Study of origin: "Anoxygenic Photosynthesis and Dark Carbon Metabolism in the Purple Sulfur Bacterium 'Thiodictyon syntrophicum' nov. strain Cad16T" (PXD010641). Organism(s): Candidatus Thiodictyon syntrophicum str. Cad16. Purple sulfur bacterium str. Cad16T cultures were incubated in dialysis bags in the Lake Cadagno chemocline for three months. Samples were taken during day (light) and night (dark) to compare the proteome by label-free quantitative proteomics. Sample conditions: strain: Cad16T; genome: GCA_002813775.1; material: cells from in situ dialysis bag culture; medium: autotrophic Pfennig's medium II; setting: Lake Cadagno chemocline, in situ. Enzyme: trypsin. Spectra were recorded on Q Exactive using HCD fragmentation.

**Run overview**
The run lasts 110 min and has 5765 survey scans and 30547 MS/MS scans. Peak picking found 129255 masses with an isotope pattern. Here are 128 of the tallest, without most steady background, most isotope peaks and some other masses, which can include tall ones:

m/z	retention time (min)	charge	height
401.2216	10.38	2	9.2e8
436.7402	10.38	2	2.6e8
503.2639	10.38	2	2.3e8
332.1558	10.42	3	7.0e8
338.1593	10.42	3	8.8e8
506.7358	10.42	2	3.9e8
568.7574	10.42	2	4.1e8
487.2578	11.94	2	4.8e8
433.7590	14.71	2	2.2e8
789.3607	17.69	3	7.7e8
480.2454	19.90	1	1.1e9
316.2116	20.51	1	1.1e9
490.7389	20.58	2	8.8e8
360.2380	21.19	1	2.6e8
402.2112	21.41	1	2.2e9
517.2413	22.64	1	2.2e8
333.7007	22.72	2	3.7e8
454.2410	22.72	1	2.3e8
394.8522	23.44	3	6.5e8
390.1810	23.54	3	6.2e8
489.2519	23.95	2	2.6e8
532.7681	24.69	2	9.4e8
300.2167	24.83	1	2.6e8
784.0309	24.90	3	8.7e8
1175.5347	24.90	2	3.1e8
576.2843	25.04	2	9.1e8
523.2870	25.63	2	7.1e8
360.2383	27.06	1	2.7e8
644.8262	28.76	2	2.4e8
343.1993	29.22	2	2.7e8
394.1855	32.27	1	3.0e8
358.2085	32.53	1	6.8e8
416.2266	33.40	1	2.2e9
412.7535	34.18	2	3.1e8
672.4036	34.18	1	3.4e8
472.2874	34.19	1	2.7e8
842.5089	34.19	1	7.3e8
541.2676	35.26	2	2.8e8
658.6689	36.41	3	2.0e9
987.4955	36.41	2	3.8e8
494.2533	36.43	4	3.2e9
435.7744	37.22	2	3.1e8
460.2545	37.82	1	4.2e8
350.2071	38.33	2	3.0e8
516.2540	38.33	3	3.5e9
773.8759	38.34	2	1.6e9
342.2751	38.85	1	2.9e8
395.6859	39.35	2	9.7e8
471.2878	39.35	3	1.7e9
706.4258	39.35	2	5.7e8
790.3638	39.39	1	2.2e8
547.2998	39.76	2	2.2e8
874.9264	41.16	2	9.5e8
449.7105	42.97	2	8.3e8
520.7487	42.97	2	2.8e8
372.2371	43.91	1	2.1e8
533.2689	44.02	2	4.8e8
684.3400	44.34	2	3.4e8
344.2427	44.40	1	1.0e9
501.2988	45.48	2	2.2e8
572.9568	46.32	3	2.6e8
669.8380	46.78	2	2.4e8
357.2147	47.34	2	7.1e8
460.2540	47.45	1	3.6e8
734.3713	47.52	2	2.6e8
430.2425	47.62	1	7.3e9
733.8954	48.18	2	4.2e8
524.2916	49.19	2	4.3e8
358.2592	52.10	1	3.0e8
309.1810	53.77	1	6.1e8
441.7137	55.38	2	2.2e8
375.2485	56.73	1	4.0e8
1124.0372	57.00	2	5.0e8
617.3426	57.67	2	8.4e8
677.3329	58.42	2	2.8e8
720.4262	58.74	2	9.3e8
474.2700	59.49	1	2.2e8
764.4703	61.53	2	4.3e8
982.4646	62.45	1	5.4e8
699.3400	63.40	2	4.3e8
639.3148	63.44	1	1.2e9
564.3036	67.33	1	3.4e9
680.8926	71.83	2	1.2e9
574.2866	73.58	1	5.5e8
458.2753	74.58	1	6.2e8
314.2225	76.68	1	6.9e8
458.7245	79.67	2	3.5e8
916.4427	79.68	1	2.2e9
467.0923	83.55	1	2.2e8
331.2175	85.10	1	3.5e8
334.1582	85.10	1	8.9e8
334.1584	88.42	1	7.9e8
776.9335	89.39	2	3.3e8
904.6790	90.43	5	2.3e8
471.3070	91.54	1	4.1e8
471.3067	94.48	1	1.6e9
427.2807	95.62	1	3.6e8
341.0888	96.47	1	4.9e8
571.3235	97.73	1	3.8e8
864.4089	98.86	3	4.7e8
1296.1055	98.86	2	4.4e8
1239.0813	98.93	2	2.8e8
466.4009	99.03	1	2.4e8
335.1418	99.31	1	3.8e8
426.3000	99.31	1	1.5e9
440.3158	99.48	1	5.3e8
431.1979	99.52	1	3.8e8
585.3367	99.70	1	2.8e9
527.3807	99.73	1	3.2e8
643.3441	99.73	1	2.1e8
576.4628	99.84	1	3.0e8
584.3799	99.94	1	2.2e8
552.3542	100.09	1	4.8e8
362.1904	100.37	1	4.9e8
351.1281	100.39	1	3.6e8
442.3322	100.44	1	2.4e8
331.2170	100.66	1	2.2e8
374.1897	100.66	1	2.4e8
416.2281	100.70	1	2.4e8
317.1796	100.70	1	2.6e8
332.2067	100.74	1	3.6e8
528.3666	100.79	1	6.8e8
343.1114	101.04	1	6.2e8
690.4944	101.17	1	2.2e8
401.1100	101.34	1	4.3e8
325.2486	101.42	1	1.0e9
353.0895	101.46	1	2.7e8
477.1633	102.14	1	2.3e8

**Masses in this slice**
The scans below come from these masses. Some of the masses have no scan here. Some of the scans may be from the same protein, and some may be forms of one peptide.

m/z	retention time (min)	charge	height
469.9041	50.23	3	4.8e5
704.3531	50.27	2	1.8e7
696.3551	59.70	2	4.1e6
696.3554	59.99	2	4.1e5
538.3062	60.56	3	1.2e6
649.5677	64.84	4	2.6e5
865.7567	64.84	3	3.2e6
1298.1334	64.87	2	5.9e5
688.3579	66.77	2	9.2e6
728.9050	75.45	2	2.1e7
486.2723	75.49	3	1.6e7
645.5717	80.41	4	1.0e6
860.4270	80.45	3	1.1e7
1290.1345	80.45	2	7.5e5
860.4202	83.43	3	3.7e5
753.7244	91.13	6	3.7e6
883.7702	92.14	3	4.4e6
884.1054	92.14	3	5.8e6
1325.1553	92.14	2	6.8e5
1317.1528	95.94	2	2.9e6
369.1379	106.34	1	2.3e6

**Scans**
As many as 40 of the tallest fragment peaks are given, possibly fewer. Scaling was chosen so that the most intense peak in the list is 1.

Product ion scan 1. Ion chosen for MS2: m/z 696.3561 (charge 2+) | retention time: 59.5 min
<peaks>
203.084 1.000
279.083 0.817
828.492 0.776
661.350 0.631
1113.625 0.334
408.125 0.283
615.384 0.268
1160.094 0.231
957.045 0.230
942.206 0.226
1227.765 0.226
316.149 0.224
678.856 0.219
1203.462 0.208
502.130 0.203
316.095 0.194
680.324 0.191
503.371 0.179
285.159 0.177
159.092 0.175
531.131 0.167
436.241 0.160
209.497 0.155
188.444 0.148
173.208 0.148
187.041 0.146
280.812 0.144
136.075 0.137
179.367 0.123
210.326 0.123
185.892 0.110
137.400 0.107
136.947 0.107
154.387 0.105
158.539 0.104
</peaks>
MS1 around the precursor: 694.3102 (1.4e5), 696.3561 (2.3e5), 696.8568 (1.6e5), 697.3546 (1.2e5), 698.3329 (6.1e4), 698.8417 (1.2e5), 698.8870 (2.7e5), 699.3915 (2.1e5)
Labelled peaks: 615.384 -> y6, 828.492 -> y8 +NV, 1113.625 -> y11 +EGV, 279.083 -> b2 +M(+15.99)M, 408.125 -> b3 +E
Potential peptides:
* M(+15.99)MEGVNVLANAVK 0.45
* MM(+15.99)EGVNVLANAVK 0.45
The doubt is over which residue is modified.
Protein: Chaperonin GroEL (groEL, A0A2K8U353, Candidatus Thiodictyon)

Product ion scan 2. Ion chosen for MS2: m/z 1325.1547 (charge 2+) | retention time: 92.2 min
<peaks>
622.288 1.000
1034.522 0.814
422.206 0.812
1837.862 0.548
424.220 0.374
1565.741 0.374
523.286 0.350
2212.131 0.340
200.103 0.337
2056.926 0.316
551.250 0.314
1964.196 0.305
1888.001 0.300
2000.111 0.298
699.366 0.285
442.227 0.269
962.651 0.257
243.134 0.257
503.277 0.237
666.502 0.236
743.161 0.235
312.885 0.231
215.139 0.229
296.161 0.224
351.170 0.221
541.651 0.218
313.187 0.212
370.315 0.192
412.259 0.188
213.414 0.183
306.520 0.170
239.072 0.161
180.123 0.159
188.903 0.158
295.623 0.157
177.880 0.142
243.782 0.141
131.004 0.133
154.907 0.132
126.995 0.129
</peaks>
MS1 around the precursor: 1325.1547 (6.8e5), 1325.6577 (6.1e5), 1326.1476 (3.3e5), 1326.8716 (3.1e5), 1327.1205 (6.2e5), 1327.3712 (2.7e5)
Labelled peaks: 351.170 -> y3 +M(+15.99)GK, 422.206 -> y4 +A, 551.250 -> y5 +E, 622.288 -> y6 +A, 1034.522 -> y10, 1565.741 -> y15, 1837.862 -> y18 +SAN, 243.134 -> b2 +EI, 442.227 -> b4 +AQ, 699.366 -> b7 +VGT, 296.161 -> b3-H2O, 424.220 -> b4-H2O, 523.286 -> b5-H2O, 215.139 -> a2, 200.103 -> internal-AQ, 313.187 -> internal-IAQ, 412.259 -> internal-IAQV
Potential peptides:
* EIAQVGTISANSDESIGEIIAEAM(+15.99)GK 0.90
Protein: Chaperonin GroEL (groEL, A0A2K8U353, Candidatus Thiodictyon)

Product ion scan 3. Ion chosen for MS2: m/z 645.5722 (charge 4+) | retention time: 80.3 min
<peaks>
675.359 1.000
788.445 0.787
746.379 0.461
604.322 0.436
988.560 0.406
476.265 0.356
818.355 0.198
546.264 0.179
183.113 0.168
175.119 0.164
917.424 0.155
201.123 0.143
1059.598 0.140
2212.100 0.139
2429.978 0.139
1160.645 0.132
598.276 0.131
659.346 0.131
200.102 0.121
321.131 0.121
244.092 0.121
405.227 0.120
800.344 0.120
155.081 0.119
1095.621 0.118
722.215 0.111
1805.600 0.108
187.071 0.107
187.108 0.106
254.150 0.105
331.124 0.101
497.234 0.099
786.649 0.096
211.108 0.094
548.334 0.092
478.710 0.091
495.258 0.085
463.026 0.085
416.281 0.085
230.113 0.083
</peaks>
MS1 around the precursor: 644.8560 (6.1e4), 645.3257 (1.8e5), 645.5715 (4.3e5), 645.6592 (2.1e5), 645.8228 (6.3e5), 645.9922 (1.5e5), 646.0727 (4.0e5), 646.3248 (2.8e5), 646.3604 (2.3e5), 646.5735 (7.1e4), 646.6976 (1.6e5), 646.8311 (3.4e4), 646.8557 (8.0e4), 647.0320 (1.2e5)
Labelled peaks: 175.119 -> y1 +R, 405.227 -> y3 +MV, 476.265 -> y4 +A, 604.322 -> y5 +Q, 675.359 -> y6 +A, 788.445 -> y7 +L, 988.560 -> y9 +TV, 1059.598 -> y10 +A, 1160.645 -> y11 +T, 818.355 -> b8, 917.424 -> b9 +V, 211.108 -> b2-H2O, 497.234 -> b5-H2O, 800.344 -> b8-H2O, 201.123 -> a2, 200.102 -> internal-AQ, 230.113 -> internal-QT, 244.092 -> internal-AGD, 331.124 -> internal-GDGT
Potential peptides:
* EVASQTSDVAGDGTTTATVLAQAMVR 0.90
Protein: Chaperonin GroEL (groEL, A0A2K8U353, Candidatus Thiodictyon)

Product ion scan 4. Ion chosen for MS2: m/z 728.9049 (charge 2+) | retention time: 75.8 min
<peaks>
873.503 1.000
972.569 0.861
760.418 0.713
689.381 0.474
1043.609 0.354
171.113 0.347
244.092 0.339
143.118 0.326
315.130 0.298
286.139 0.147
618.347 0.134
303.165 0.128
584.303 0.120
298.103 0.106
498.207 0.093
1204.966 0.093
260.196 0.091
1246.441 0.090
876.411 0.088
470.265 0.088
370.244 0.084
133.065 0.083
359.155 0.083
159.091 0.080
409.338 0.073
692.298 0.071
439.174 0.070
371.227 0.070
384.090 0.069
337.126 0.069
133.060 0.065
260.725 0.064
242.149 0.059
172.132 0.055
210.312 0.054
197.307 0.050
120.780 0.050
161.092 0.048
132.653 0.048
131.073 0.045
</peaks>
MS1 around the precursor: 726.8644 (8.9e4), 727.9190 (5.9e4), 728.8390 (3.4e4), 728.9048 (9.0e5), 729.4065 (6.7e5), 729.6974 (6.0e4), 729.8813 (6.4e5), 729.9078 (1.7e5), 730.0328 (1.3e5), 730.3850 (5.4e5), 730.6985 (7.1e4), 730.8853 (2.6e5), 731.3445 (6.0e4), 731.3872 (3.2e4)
Labelled peaks: 260.196 -> y2 +LK, 618.347 -> y5 +TEQ, 689.381 -> y6 +A, 760.418 -> y7 +A, 873.503 -> y8 +I, 972.569 -> y9 +V, 1043.609 -> y10 +A, 171.113 -> b2 +GI, 286.139 -> b3 +D, 584.303 -> b6 +QAV, 370.244 -> y3-H2O, 371.227 -> y3-NH3, 143.118 -> a2, 242.149 -> internal-QL, 244.092 -> internal-DQ, 315.130 -> internal-DQA, 359.155 -> internal-TEQ
Potential peptides:
* GIDQAVIAATEQLK 0.99
Protein: Chaperonin GroEL (groEL, A0A2K8U353, Candidatus Thiodictyon)

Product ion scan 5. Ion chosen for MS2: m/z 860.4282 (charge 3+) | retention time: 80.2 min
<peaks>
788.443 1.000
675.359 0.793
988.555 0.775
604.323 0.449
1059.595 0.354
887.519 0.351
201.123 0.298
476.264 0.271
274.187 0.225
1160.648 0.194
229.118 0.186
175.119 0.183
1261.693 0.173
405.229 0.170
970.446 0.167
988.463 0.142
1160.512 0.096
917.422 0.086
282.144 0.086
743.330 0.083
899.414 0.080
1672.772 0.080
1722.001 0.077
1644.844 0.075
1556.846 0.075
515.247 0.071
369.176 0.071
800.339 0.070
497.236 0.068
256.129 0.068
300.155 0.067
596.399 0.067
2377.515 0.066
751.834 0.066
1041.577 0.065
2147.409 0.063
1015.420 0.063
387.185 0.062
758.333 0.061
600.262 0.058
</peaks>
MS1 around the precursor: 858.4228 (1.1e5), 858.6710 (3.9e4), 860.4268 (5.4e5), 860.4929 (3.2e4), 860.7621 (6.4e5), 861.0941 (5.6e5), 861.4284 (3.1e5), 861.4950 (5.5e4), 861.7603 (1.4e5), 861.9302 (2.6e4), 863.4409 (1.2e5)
Same neutral mass as scan 3, in a different charge state and at about the same time. Recurring here: that scan's y3, y4, y5, y6, y7, y9, y10 and y11.
Labelled peaks: 175.119 -> y1 +R, 274.187 -> y2 +V, 405.229 -> y3 +M, 476.264 -> y4 +A, 604.323 -> y5 +Q, 675.359 -> y6 +A, 788.443 -> y7 +L, 887.519 -> y8 +V, 988.555 -> y9 +T, 1059.595 -> y10 +A, 1160.648 -> y11 +T, 1261.693 -> y12 +T, 229.118 -> b2 +EV, 300.155 -> b3 +A, 387.185 -> b4 +S, 515.247 -> b5 +Q, 917.422 -> b9, 988.463 -> b10 +A, 1160.512 -> b12 +GD, 1041.577 -> y10-H2O, 1644.844 -> y17-H2O, 282.144 -> b3-H2O, 369.176 -> b4-H2O, 497.236 -> b5-H2O, 800.339 -> b8-H2O, 899.414 -> b9-H2O, 970.446 -> b10-H2O, 201.123 -> a2
Potential peptides:
* EVASQTSDVAGDGTTTATVLAQAMVR 0.99
Protein: Chaperonin GroEL (groEL, A0A2K8U353, Candidatus Thiodictyon)

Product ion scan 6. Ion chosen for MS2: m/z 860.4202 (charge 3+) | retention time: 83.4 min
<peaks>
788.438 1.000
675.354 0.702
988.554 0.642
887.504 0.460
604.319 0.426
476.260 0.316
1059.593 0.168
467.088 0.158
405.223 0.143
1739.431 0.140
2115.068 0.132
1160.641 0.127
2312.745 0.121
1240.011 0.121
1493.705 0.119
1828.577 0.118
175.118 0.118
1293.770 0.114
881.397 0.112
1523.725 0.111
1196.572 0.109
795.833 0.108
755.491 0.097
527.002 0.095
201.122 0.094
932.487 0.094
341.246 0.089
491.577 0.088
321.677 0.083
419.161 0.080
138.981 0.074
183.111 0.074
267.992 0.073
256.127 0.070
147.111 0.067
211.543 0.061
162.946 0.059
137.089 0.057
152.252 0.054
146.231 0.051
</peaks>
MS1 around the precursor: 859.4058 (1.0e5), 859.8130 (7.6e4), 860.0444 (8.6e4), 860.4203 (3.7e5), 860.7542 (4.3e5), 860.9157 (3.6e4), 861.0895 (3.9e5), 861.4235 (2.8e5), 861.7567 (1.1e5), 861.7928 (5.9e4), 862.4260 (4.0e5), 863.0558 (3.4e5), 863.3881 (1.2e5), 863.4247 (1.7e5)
Same neutral mass as scan 3, in a different charge state, but 3 min later. The peaks in common include scan 3's y3, y4, y5, y6, y7, y9, y10 and y11.
Labelled peaks: 175.118 -> y1 +R, 405.223 -> y3 +MV, 476.260 -> y4 +A, 604.319 -> y5 +Q, 675.354 -> y6 +A, 788.438 -> y7 +L, 887.504 -> y8 +V, 988.554 -> y9 +T, 1059.593 -> y10 +A, 1160.641 -> y11 +T, 201.122 -> a2
Potential peptides:
* EVASQTSDVAGDGTTTATVLAQAMVR 0.90
Protein: Chaperonin GroEL (groEL, A0A2K8U353, Candidatus Thiodictyon)

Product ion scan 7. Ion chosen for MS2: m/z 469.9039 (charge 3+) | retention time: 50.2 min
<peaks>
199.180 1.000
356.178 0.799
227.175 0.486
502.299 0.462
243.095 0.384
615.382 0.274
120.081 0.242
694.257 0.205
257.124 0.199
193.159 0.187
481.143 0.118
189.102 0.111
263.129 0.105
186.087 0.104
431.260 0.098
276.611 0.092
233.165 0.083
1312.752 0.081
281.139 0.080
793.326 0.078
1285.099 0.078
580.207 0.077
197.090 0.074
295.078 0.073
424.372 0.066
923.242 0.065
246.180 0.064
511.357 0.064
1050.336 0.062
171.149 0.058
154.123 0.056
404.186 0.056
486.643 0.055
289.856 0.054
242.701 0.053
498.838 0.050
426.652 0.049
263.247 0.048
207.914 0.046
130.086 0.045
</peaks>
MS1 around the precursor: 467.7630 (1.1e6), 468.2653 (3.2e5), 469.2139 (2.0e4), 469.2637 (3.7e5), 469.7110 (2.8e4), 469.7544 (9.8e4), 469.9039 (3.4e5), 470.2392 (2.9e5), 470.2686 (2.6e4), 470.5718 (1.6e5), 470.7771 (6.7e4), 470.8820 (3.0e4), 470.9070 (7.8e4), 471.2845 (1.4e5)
Labelled peaks: 246.180 -> y2 +VK, 431.260 -> y4 +NA, 502.299 -> y5 +A, 615.382 -> y6 +L, 295.078 -> b2 +M(+15.99)M(+15.99), 481.143 -> b4 +EG, 580.207 -> b5 +V, 694.257 -> b6 +N, 793.326 -> b7 +V, 130.086 -> y1-NH3, 257.124 -> internal-ANA
Potential peptides:
* M(+15.99)M(+15.99)EGVNVLANAVK 0.99
Protein: Chaperonin GroEL (groEL, A0A2K8U353, Candidatus Thiodictyon)

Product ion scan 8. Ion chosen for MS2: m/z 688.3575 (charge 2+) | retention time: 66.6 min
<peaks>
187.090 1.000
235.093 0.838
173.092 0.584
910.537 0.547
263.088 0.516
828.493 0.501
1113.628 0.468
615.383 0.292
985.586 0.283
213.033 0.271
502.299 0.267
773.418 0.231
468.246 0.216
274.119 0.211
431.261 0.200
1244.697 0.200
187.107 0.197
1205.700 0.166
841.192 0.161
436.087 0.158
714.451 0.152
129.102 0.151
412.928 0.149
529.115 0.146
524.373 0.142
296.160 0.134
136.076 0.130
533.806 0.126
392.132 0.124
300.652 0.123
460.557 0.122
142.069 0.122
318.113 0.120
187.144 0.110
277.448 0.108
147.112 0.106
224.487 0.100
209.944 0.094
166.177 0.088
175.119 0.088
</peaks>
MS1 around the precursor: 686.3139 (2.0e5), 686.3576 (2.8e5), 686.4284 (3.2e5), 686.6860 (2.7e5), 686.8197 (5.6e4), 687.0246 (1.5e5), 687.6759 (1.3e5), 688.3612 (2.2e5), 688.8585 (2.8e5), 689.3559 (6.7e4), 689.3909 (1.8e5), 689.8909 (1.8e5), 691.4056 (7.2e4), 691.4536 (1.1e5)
Relative to scan 7, this peptide measures about 31.99 Da lighter. The peaks in common include scan 7's y4, y5 and y6. Moved by the same mass: that scan's b2 to 263.088.
Labelled peaks: 147.112 -> y1 +K, 431.261 -> y4 +NAV, 502.299 -> y5 +A, 615.383 -> y6 +L, 714.451 -> y7 +V, 828.493 -> y8 +N, 1113.628 -> y11 +EGV, 263.088 -> b2 +MM, 392.132 -> b3 +E, 129.102 -> y1-H2O, 910.537 -> y9-NH3, 235.093 -> a2, 318.113 -> internal-MEG
Potential peptides:
* MMEGVNVLANAVK 0.99
Protein: Chaperonin GroEL (groEL, A0A2K8U353, Candidatus Thiodictyon)

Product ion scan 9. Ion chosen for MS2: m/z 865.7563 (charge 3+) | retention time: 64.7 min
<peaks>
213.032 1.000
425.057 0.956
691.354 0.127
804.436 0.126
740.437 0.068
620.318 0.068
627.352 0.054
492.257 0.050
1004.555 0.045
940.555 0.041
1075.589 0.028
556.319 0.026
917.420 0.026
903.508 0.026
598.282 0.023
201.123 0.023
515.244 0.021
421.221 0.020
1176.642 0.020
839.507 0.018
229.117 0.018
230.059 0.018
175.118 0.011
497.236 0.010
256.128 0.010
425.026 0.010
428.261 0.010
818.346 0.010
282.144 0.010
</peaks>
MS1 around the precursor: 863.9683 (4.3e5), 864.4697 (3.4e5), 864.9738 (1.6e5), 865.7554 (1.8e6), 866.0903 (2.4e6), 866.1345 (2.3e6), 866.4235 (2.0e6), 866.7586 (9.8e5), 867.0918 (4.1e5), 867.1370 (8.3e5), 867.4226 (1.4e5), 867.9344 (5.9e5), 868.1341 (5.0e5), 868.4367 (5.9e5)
Against scan 5, the neutral mass is about 15.98 Da heavier. Shared peaks include that scan's b2, b5, b9 and y1. Shifted by that mass: that scan's y3 to 421.221, y4 to 492.257, y5 to 620.318, y6 to 691.354, y7 to 804.436.
Labelled peaks: 175.118 -> y1 +R, 421.221 -> y3 +M(+15.99)V, 492.257 -> y4 +A, 620.318 -> y5 +Q, 691.354 -> y6 +A, 804.436 -> y7 +L, 903.508 -> y8 +V, 1004.555 -> y9 +T, 1075.589 -> y10 +A, 1176.642 -> y11 +T, 229.117 -> b2 +EV, 515.244 -> b5 +ASQ, 818.346 -> b8 +TSD, 917.420 -> b9 +V, 428.261 -> y4-CH4SO, 556.319 -> y5-CH4SO, 627.352 -> y6-CH4SO, 740.437 -> y7-CH4SO, 839.507 -> y8-CH4SO, 940.555 -> y9-CH4SO, 282.144 -> b3-H2O, 497.236 -> b5-H2O, 598.282 -> b6-H2O, 201.123 -> a2
Potential peptides:
* EVASQTSDVAGDGTTTATVLAQAM(+15.99)VR 0.99
Protein: Chaperonin GroEL (groEL, A0A2K8U353, Candidatus Thiodictyon)

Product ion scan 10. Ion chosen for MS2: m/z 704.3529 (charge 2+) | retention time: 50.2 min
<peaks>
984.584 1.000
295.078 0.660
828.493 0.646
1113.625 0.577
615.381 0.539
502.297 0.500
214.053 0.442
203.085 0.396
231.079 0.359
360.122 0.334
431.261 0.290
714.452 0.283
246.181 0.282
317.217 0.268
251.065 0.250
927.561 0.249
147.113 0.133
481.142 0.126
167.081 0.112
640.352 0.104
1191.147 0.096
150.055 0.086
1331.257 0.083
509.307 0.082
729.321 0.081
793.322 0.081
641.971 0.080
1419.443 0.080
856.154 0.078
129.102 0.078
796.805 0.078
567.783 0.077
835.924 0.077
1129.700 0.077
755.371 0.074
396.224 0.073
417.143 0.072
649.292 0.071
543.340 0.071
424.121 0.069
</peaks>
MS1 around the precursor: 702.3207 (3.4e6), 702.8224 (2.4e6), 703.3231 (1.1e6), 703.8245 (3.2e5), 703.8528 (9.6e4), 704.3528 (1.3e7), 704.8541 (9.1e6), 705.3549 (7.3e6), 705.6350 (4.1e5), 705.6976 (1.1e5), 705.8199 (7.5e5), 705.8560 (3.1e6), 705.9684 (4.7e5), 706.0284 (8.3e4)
Same neutral mass as scan 7, at another charge and at about the same time. Recurring here: that scan's b2, b4, b7, y2, y4, y5 and y6.
Labelled peaks: 147.113 -> y1 +K, 246.181 -> y2 +V, 317.217 -> y3 +A, 431.261 -> y4 +N, 502.297 -> y5 +A, 615.381 -> y6 +L, 714.452 -> y7 +V, 828.493 -> y8 +N, 927.561 -> y9 +V, 984.584 -> y10 +G, 1113.625 -> y11 +E, 295.078 -> b2 +M(+15.99)M(+15.99), 424.121 -> b3 +E, 481.142 -> b4 +G, 793.322 -> b7 +VNV, 129.102 -> y1-H2O, 231.079 -> b2-CH4SO, 360.122 -> b3-CH4SO, 417.143 -> b4-CH4SO, 729.321 -> b7-CH4SO
Potential peptides:
* M(+15.99)M(+15.99)EGVNVLANAVK 0.99
Protein: Chaperonin GroEL (groEL, A0A2K8U353, Candidatus Thiodictyon)

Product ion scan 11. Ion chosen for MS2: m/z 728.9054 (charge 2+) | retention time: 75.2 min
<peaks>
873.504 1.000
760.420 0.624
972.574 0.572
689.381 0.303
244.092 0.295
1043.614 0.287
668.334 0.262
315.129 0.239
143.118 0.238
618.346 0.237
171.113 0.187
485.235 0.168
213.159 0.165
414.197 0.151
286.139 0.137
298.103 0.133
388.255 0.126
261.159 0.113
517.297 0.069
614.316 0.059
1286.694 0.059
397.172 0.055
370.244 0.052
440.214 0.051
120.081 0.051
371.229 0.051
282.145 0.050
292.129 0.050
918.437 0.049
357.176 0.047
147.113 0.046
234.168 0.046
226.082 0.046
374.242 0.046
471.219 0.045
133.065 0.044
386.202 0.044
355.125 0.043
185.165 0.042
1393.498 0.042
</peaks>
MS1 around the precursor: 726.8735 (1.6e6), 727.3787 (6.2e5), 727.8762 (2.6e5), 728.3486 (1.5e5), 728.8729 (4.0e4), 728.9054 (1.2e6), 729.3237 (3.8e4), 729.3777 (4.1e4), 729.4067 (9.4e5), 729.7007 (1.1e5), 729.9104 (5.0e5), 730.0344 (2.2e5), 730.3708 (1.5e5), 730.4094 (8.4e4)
Same precursor as scan 4. Shared peaks include scan 4's b2, b3, y5, y6, y7, y8, y9 and y10.
Labelled peaks: 147.113 -> y1 +K, 388.255 -> y3 +QL, 517.297 -> y4 +E, 618.346 -> y5 +T, 689.381 -> y6 +A, 760.420 -> y7 +A, 873.504 -> y8 +I, 972.574 -> y9 +V, 1043.614 -> y10 +A, 1286.694 -> y12 +DQ, 171.113 -> b2 +GI, 286.139 -> b3 +D, 414.197 -> b4 +Q, 485.235 -> b5 +A, 370.244 -> y3-H2O, 371.229 -> y3-NH3, 397.172 -> b4-NH3, 143.118 -> a2, 386.202 -> a4, 185.165 -> internal-VI-CO, 213.159 -> internal-VI, 244.092 -> internal-DQ, 315.129 -> internal-DQA, 357.176 -> internal-IDQ
Potential peptides:
* GIDQAVIAATEQLK 0.99
Protein: Chaperonin GroEL (groEL, A0A2K8U353, Candidatus Thiodictyon)

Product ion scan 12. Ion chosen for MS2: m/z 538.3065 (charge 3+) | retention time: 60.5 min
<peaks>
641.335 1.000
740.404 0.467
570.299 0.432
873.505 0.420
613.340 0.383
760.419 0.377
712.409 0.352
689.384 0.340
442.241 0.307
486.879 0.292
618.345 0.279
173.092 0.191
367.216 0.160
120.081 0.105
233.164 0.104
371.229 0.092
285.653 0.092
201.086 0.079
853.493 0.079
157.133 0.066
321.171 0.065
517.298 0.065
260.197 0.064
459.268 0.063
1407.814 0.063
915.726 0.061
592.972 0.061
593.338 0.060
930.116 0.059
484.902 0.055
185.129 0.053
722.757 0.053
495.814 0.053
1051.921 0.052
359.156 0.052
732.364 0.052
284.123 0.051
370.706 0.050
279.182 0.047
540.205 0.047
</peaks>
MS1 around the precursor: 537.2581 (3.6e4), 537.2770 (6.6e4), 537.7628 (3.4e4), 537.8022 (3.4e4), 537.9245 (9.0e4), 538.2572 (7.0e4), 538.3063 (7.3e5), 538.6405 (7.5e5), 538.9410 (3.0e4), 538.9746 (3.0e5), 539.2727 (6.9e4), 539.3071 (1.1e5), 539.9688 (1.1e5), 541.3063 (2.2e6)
Against scan 11, this peptide measures about 156.10 Da heavier. The peaks in common include scan 11's y4, y5, y6, y7 and y8. Moved by the same mass: scan 11's b3 to 442.241 (b4 here), b4 to 570.299 (b5 here), b5 to 641.335 (b6 here).
Labelled peaks: 260.197 -> y2 +LK, 517.298 -> y4 +EQ, 618.345 -> y5 +T, 689.384 -> y6 +A, 760.419 -> y7 +A, 873.505 -> y8 +I, 442.241 -> b4, 570.299 -> b5 +Q, 285.653 -> b5^2+, 641.335 -> b6 +A, 321.171 -> b6^2+, 740.404 -> b7 +V, 370.706 -> b7^2+, 853.493 -> b8 +I, 371.229 -> y3-NH3, 613.340 -> a6, 712.409 -> a7, 157.133 -> internal-IA-CO, 173.092 -> internal-AT, 185.129 -> internal-IA, 359.156 -> internal-TEQ
Potential peptides:
* RGIDQAVIAATEQLK 0.99
Protein: Chaperonin GroEL (groEL, A0A2K8U353, Candidatus Thiodictyon)

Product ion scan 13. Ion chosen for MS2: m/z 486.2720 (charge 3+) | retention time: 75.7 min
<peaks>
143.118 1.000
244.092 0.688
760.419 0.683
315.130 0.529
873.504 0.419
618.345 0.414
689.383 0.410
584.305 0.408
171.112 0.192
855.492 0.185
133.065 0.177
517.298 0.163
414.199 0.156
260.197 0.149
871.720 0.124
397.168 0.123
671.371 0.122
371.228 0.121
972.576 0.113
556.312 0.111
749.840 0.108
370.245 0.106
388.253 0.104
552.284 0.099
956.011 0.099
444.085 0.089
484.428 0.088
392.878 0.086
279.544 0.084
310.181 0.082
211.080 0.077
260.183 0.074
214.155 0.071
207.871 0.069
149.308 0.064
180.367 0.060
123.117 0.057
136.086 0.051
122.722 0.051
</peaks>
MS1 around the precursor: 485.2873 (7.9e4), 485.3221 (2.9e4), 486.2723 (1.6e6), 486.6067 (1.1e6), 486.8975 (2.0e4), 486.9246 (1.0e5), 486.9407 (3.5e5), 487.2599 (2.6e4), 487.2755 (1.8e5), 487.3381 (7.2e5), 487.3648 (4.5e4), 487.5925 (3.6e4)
The same neutral mass as scan 4, at another charge and at about the same time. Recurring here: scan 4's b2, b6, y2, y5, y6, y7, y8 and y9.
Labelled peaks: 260.197 -> y2 +LK, 388.253 -> y3 +Q, 517.298 -> y4 +E, 618.345 -> y5 +T, 689.383 -> y6 +A, 760.419 -> y7 +A, 873.504 -> y8 +I, 972.576 -> y9 +V, 171.112 -> b2 +GI, 414.199 -> b4 +DQ, 584.305 -> b6 +AV, 370.245 -> y3-H2O, 371.228 -> y3-NH3, 671.371 -> y6-H2O, 855.492 -> y8-H2O, 397.168 -> b4-NH3, 143.118 -> a2, 556.312 -> a6, 244.092 -> internal-DQ, 315.130 -> internal-DQA
Potential peptides:
* GIDQAVIAATEQLK 0.99
Protein: Chaperonin GroEL (groEL, A0A2K8U353, Candidatus Thiodictyon)

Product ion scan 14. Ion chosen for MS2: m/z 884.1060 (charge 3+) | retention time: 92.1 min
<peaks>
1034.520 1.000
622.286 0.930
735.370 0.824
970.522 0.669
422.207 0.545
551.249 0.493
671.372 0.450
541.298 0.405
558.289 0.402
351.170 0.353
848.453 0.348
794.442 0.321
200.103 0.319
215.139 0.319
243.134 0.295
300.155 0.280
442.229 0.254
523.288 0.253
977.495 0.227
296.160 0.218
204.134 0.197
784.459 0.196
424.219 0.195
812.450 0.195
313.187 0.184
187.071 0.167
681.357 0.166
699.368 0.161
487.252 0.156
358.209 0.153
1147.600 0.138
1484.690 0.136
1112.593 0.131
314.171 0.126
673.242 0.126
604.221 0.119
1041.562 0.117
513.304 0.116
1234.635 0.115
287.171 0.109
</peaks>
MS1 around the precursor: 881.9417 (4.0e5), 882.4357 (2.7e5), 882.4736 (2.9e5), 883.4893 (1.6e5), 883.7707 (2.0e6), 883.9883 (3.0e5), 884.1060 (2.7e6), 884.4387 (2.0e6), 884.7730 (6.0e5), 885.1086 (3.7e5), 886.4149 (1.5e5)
Labelled peaks: 204.134 -> y2 +GK, 351.170 -> y3 +M(+15.99), 422.207 -> y4 +A, 551.249 -> y5 +E, 622.286 -> y6 +A, 735.370 -> y7 +I, 848.453 -> y8 +I, 977.495 -> y9 +E, 1034.520 -> y10 +G, 1147.600 -> y11 +I, 1234.635 -> y12 +S, 243.134 -> b2 +EI, 314.171 -> b3 +A, 442.229 -> b4 +Q, 541.298 -> b5 +V, 699.368 -> b7 +GT, 812.450 -> b8 +I, 970.522 -> b10 +SA, 287.171 -> y3-CH4SO, 358.209 -> y4-CH4SO, 487.252 -> y5-CH4SO, 558.289 -> y6-CH4SO, 296.160 -> b3-H2O, 424.219 -> b4-H2O, 523.288 -> b5-H2O, 681.357 -> b7-H2O, 794.442 -> b8-H2O, 1484.690 -> b15-H2O, 215.139 -> a2, 513.304 -> a5, 671.372 -> a7, 784.459 -> a8, 187.071 -> internal-GE, 200.103 -> internal-AQ, 300.155 -> internal-IGE, 313.187 -> internal-IAQ
Potential peptides:
* EIAQVGTISANSDESIGEIIAEAM(+15.99)GK via the M+1 peak 0.99
Protein: Chaperonin GroEL (groEL, A0A2K8U353, Candidatus Thiodictyon)

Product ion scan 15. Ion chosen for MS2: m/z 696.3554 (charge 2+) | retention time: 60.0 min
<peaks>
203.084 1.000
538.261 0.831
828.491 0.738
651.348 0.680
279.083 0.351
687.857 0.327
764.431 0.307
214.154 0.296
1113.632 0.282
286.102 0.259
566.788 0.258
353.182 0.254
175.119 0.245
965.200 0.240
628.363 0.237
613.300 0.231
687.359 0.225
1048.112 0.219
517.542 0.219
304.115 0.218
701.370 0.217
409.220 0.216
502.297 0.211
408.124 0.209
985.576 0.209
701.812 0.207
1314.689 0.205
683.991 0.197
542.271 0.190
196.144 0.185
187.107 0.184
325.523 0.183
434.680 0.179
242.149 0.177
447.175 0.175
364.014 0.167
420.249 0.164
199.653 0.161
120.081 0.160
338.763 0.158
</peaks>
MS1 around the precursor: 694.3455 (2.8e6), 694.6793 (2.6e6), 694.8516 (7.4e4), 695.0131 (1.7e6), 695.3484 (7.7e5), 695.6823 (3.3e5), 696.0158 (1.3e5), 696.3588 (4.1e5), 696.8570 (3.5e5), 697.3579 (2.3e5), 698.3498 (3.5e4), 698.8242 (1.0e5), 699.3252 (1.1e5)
Relative to scan 10, this peptide measures about 15.99 Da lighter. The peaks in common include that scan's y5, y8 and y11. Moved by the same mass: that scan's b2 to 279.083, b3 to 408.124.
Labelled peaks: 502.297 -> y5, 828.491 -> y8 +NVL, 1113.632 -> y11 +EGV, 279.083 -> b2 +M(+15.99)M, 408.124 -> b3 +E
Potential peptides:
* M(+15.99)MEGVNVLANAVK 0.50
* MM(+15.99)EGVNVLANAVK 0.40
The doubt is over which residue is modified.
Protein: Chaperonin GroEL (groEL, A0A2K8U353, Candidatus Thiodictyon)

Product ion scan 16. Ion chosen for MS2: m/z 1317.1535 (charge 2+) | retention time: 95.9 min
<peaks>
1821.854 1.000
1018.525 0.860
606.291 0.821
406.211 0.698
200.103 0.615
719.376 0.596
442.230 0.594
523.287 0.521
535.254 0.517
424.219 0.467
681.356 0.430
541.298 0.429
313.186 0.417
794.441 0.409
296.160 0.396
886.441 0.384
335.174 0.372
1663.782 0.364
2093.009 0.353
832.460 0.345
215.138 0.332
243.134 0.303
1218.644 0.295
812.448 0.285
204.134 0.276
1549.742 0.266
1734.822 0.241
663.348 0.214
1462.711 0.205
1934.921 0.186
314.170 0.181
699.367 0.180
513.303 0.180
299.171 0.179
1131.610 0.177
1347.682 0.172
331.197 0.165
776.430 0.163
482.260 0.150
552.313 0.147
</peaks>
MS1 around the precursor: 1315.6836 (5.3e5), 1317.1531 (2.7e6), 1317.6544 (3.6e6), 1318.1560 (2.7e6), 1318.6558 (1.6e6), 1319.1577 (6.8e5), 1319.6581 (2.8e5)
Compared with scan 2, this peptide measures about 16.00 Da lighter. The peaks in common include that scan's b2, b4 and b7. Moved by the same mass: scan 2's y3 to 335.174, y4 to 406.211, y5 to 535.254, y6 to 606.291, y10 to 1018.525.
Labelled peaks: 204.134 -> y2 +GK, 335.174 -> y3 +M, 406.211 -> y4 +A, 535.254 -> y5 +E, 606.291 -> y6 +A, 719.376 -> y7 +I, 832.460 -> y8 +I, 1018.525 -> y10 +GE, 1131.610 -> y11 +I, 1218.644 -> y12 +S, 1347.682 -> y13 +E, 1462.711 -> y14 +D, 1549.742 -> y15 +S, 1663.782 -> y16 +N, 1734.822 -> y17 +A, 1821.854 -> y18 +S, 1934.921 -> y19 +I, 2093.009 -> y21 +GT, 243.134 -> b2 +EI, 314.170 -> b3 +A, 442.230 -> b4 +Q, 541.298 -> b5 +V, 699.367 -> b7 +GT, 812.448 -> b8 +I, 296.160 -> b3-H2O, 424.219 -> b4-H2O, 523.287 -> b5-H2O, 681.356 -> b7-H2O, 794.441 -> b8-H2O, 215.138 -> a2, 513.303 -> a5, 200.103 -> internal-AQ, 299.171 -> internal-AQV, 313.186 -> internal-IAQ
Potential peptides:
* EIAQVGTISANSDESIGEIIAEAMGK 0.99
Protein: Chaperonin GroEL (groEL, A0A2K8U353, Candidatus Thiodictyon)

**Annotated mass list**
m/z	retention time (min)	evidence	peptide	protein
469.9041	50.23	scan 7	M(+15.99)M(+15.99)EGVNVLANAVK	groEL
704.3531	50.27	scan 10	M(+15.99)M(+15.99)EGVNVLANAVK	groEL
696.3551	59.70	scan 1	M(+15.99)MEGVNVLANAVK (site uncertain)	groEL
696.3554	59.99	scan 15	M(+15.99)MEGVNVLANAVK (site uncertain)	groEL
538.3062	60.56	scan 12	RGIDQAVIAATEQLK	groEL
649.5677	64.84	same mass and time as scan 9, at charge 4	EVASQTSDVAGDGTTTATVLAQAM(+15.99)VR	groEL
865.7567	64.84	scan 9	EVASQTSDVAGDGTTTATVLAQAM(+15.99)VR	groEL
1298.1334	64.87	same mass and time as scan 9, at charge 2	EVASQTSDVAGDGTTTATVLAQAM(+15.99)VR	groEL
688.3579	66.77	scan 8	MMEGVNVLANAVK	groEL
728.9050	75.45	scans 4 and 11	GIDQAVIAATEQLK	groEL
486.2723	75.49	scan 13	GIDQAVIAATEQLK	groEL
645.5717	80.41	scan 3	EVASQTSDVAGDGTTTATVLAQAMVR	groEL
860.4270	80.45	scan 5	EVASQTSDVAGDGTTTATVLAQAMVR	groEL
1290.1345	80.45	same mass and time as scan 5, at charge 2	EVASQTSDVAGDGTTTATVLAQAMVR	groEL
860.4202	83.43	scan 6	EVASQTSDVAGDGTTTATVLAQAMVR	groEL
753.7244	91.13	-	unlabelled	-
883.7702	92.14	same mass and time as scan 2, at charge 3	EIAQVGTISANSDESIGEIIAEAM(+15.99)GK	groEL
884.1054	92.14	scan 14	EIAQVGTISANSDESIGEIIAEAM(+15.99)GK via the M+1 peak	groEL
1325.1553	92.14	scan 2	EIAQVGTISANSDESIGEIIAEAM(+15.99)GK	groEL
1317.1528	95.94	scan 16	EIAQVGTISANSDESIGEIIAEAMGK	groEL
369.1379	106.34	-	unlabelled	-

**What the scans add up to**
- Scans 1, 2, 3, 4, 5, 6, 7, 8, 9, 10, 11, 12, 13, 14, 15 and 16: 5 peptides of Chaperonin GroEL (groEL, A0A2K8U353, Candidatus Thiodictyon). These scans cover residues 16-28, 76-101, 118-132 and 143-168 of its 548 residues.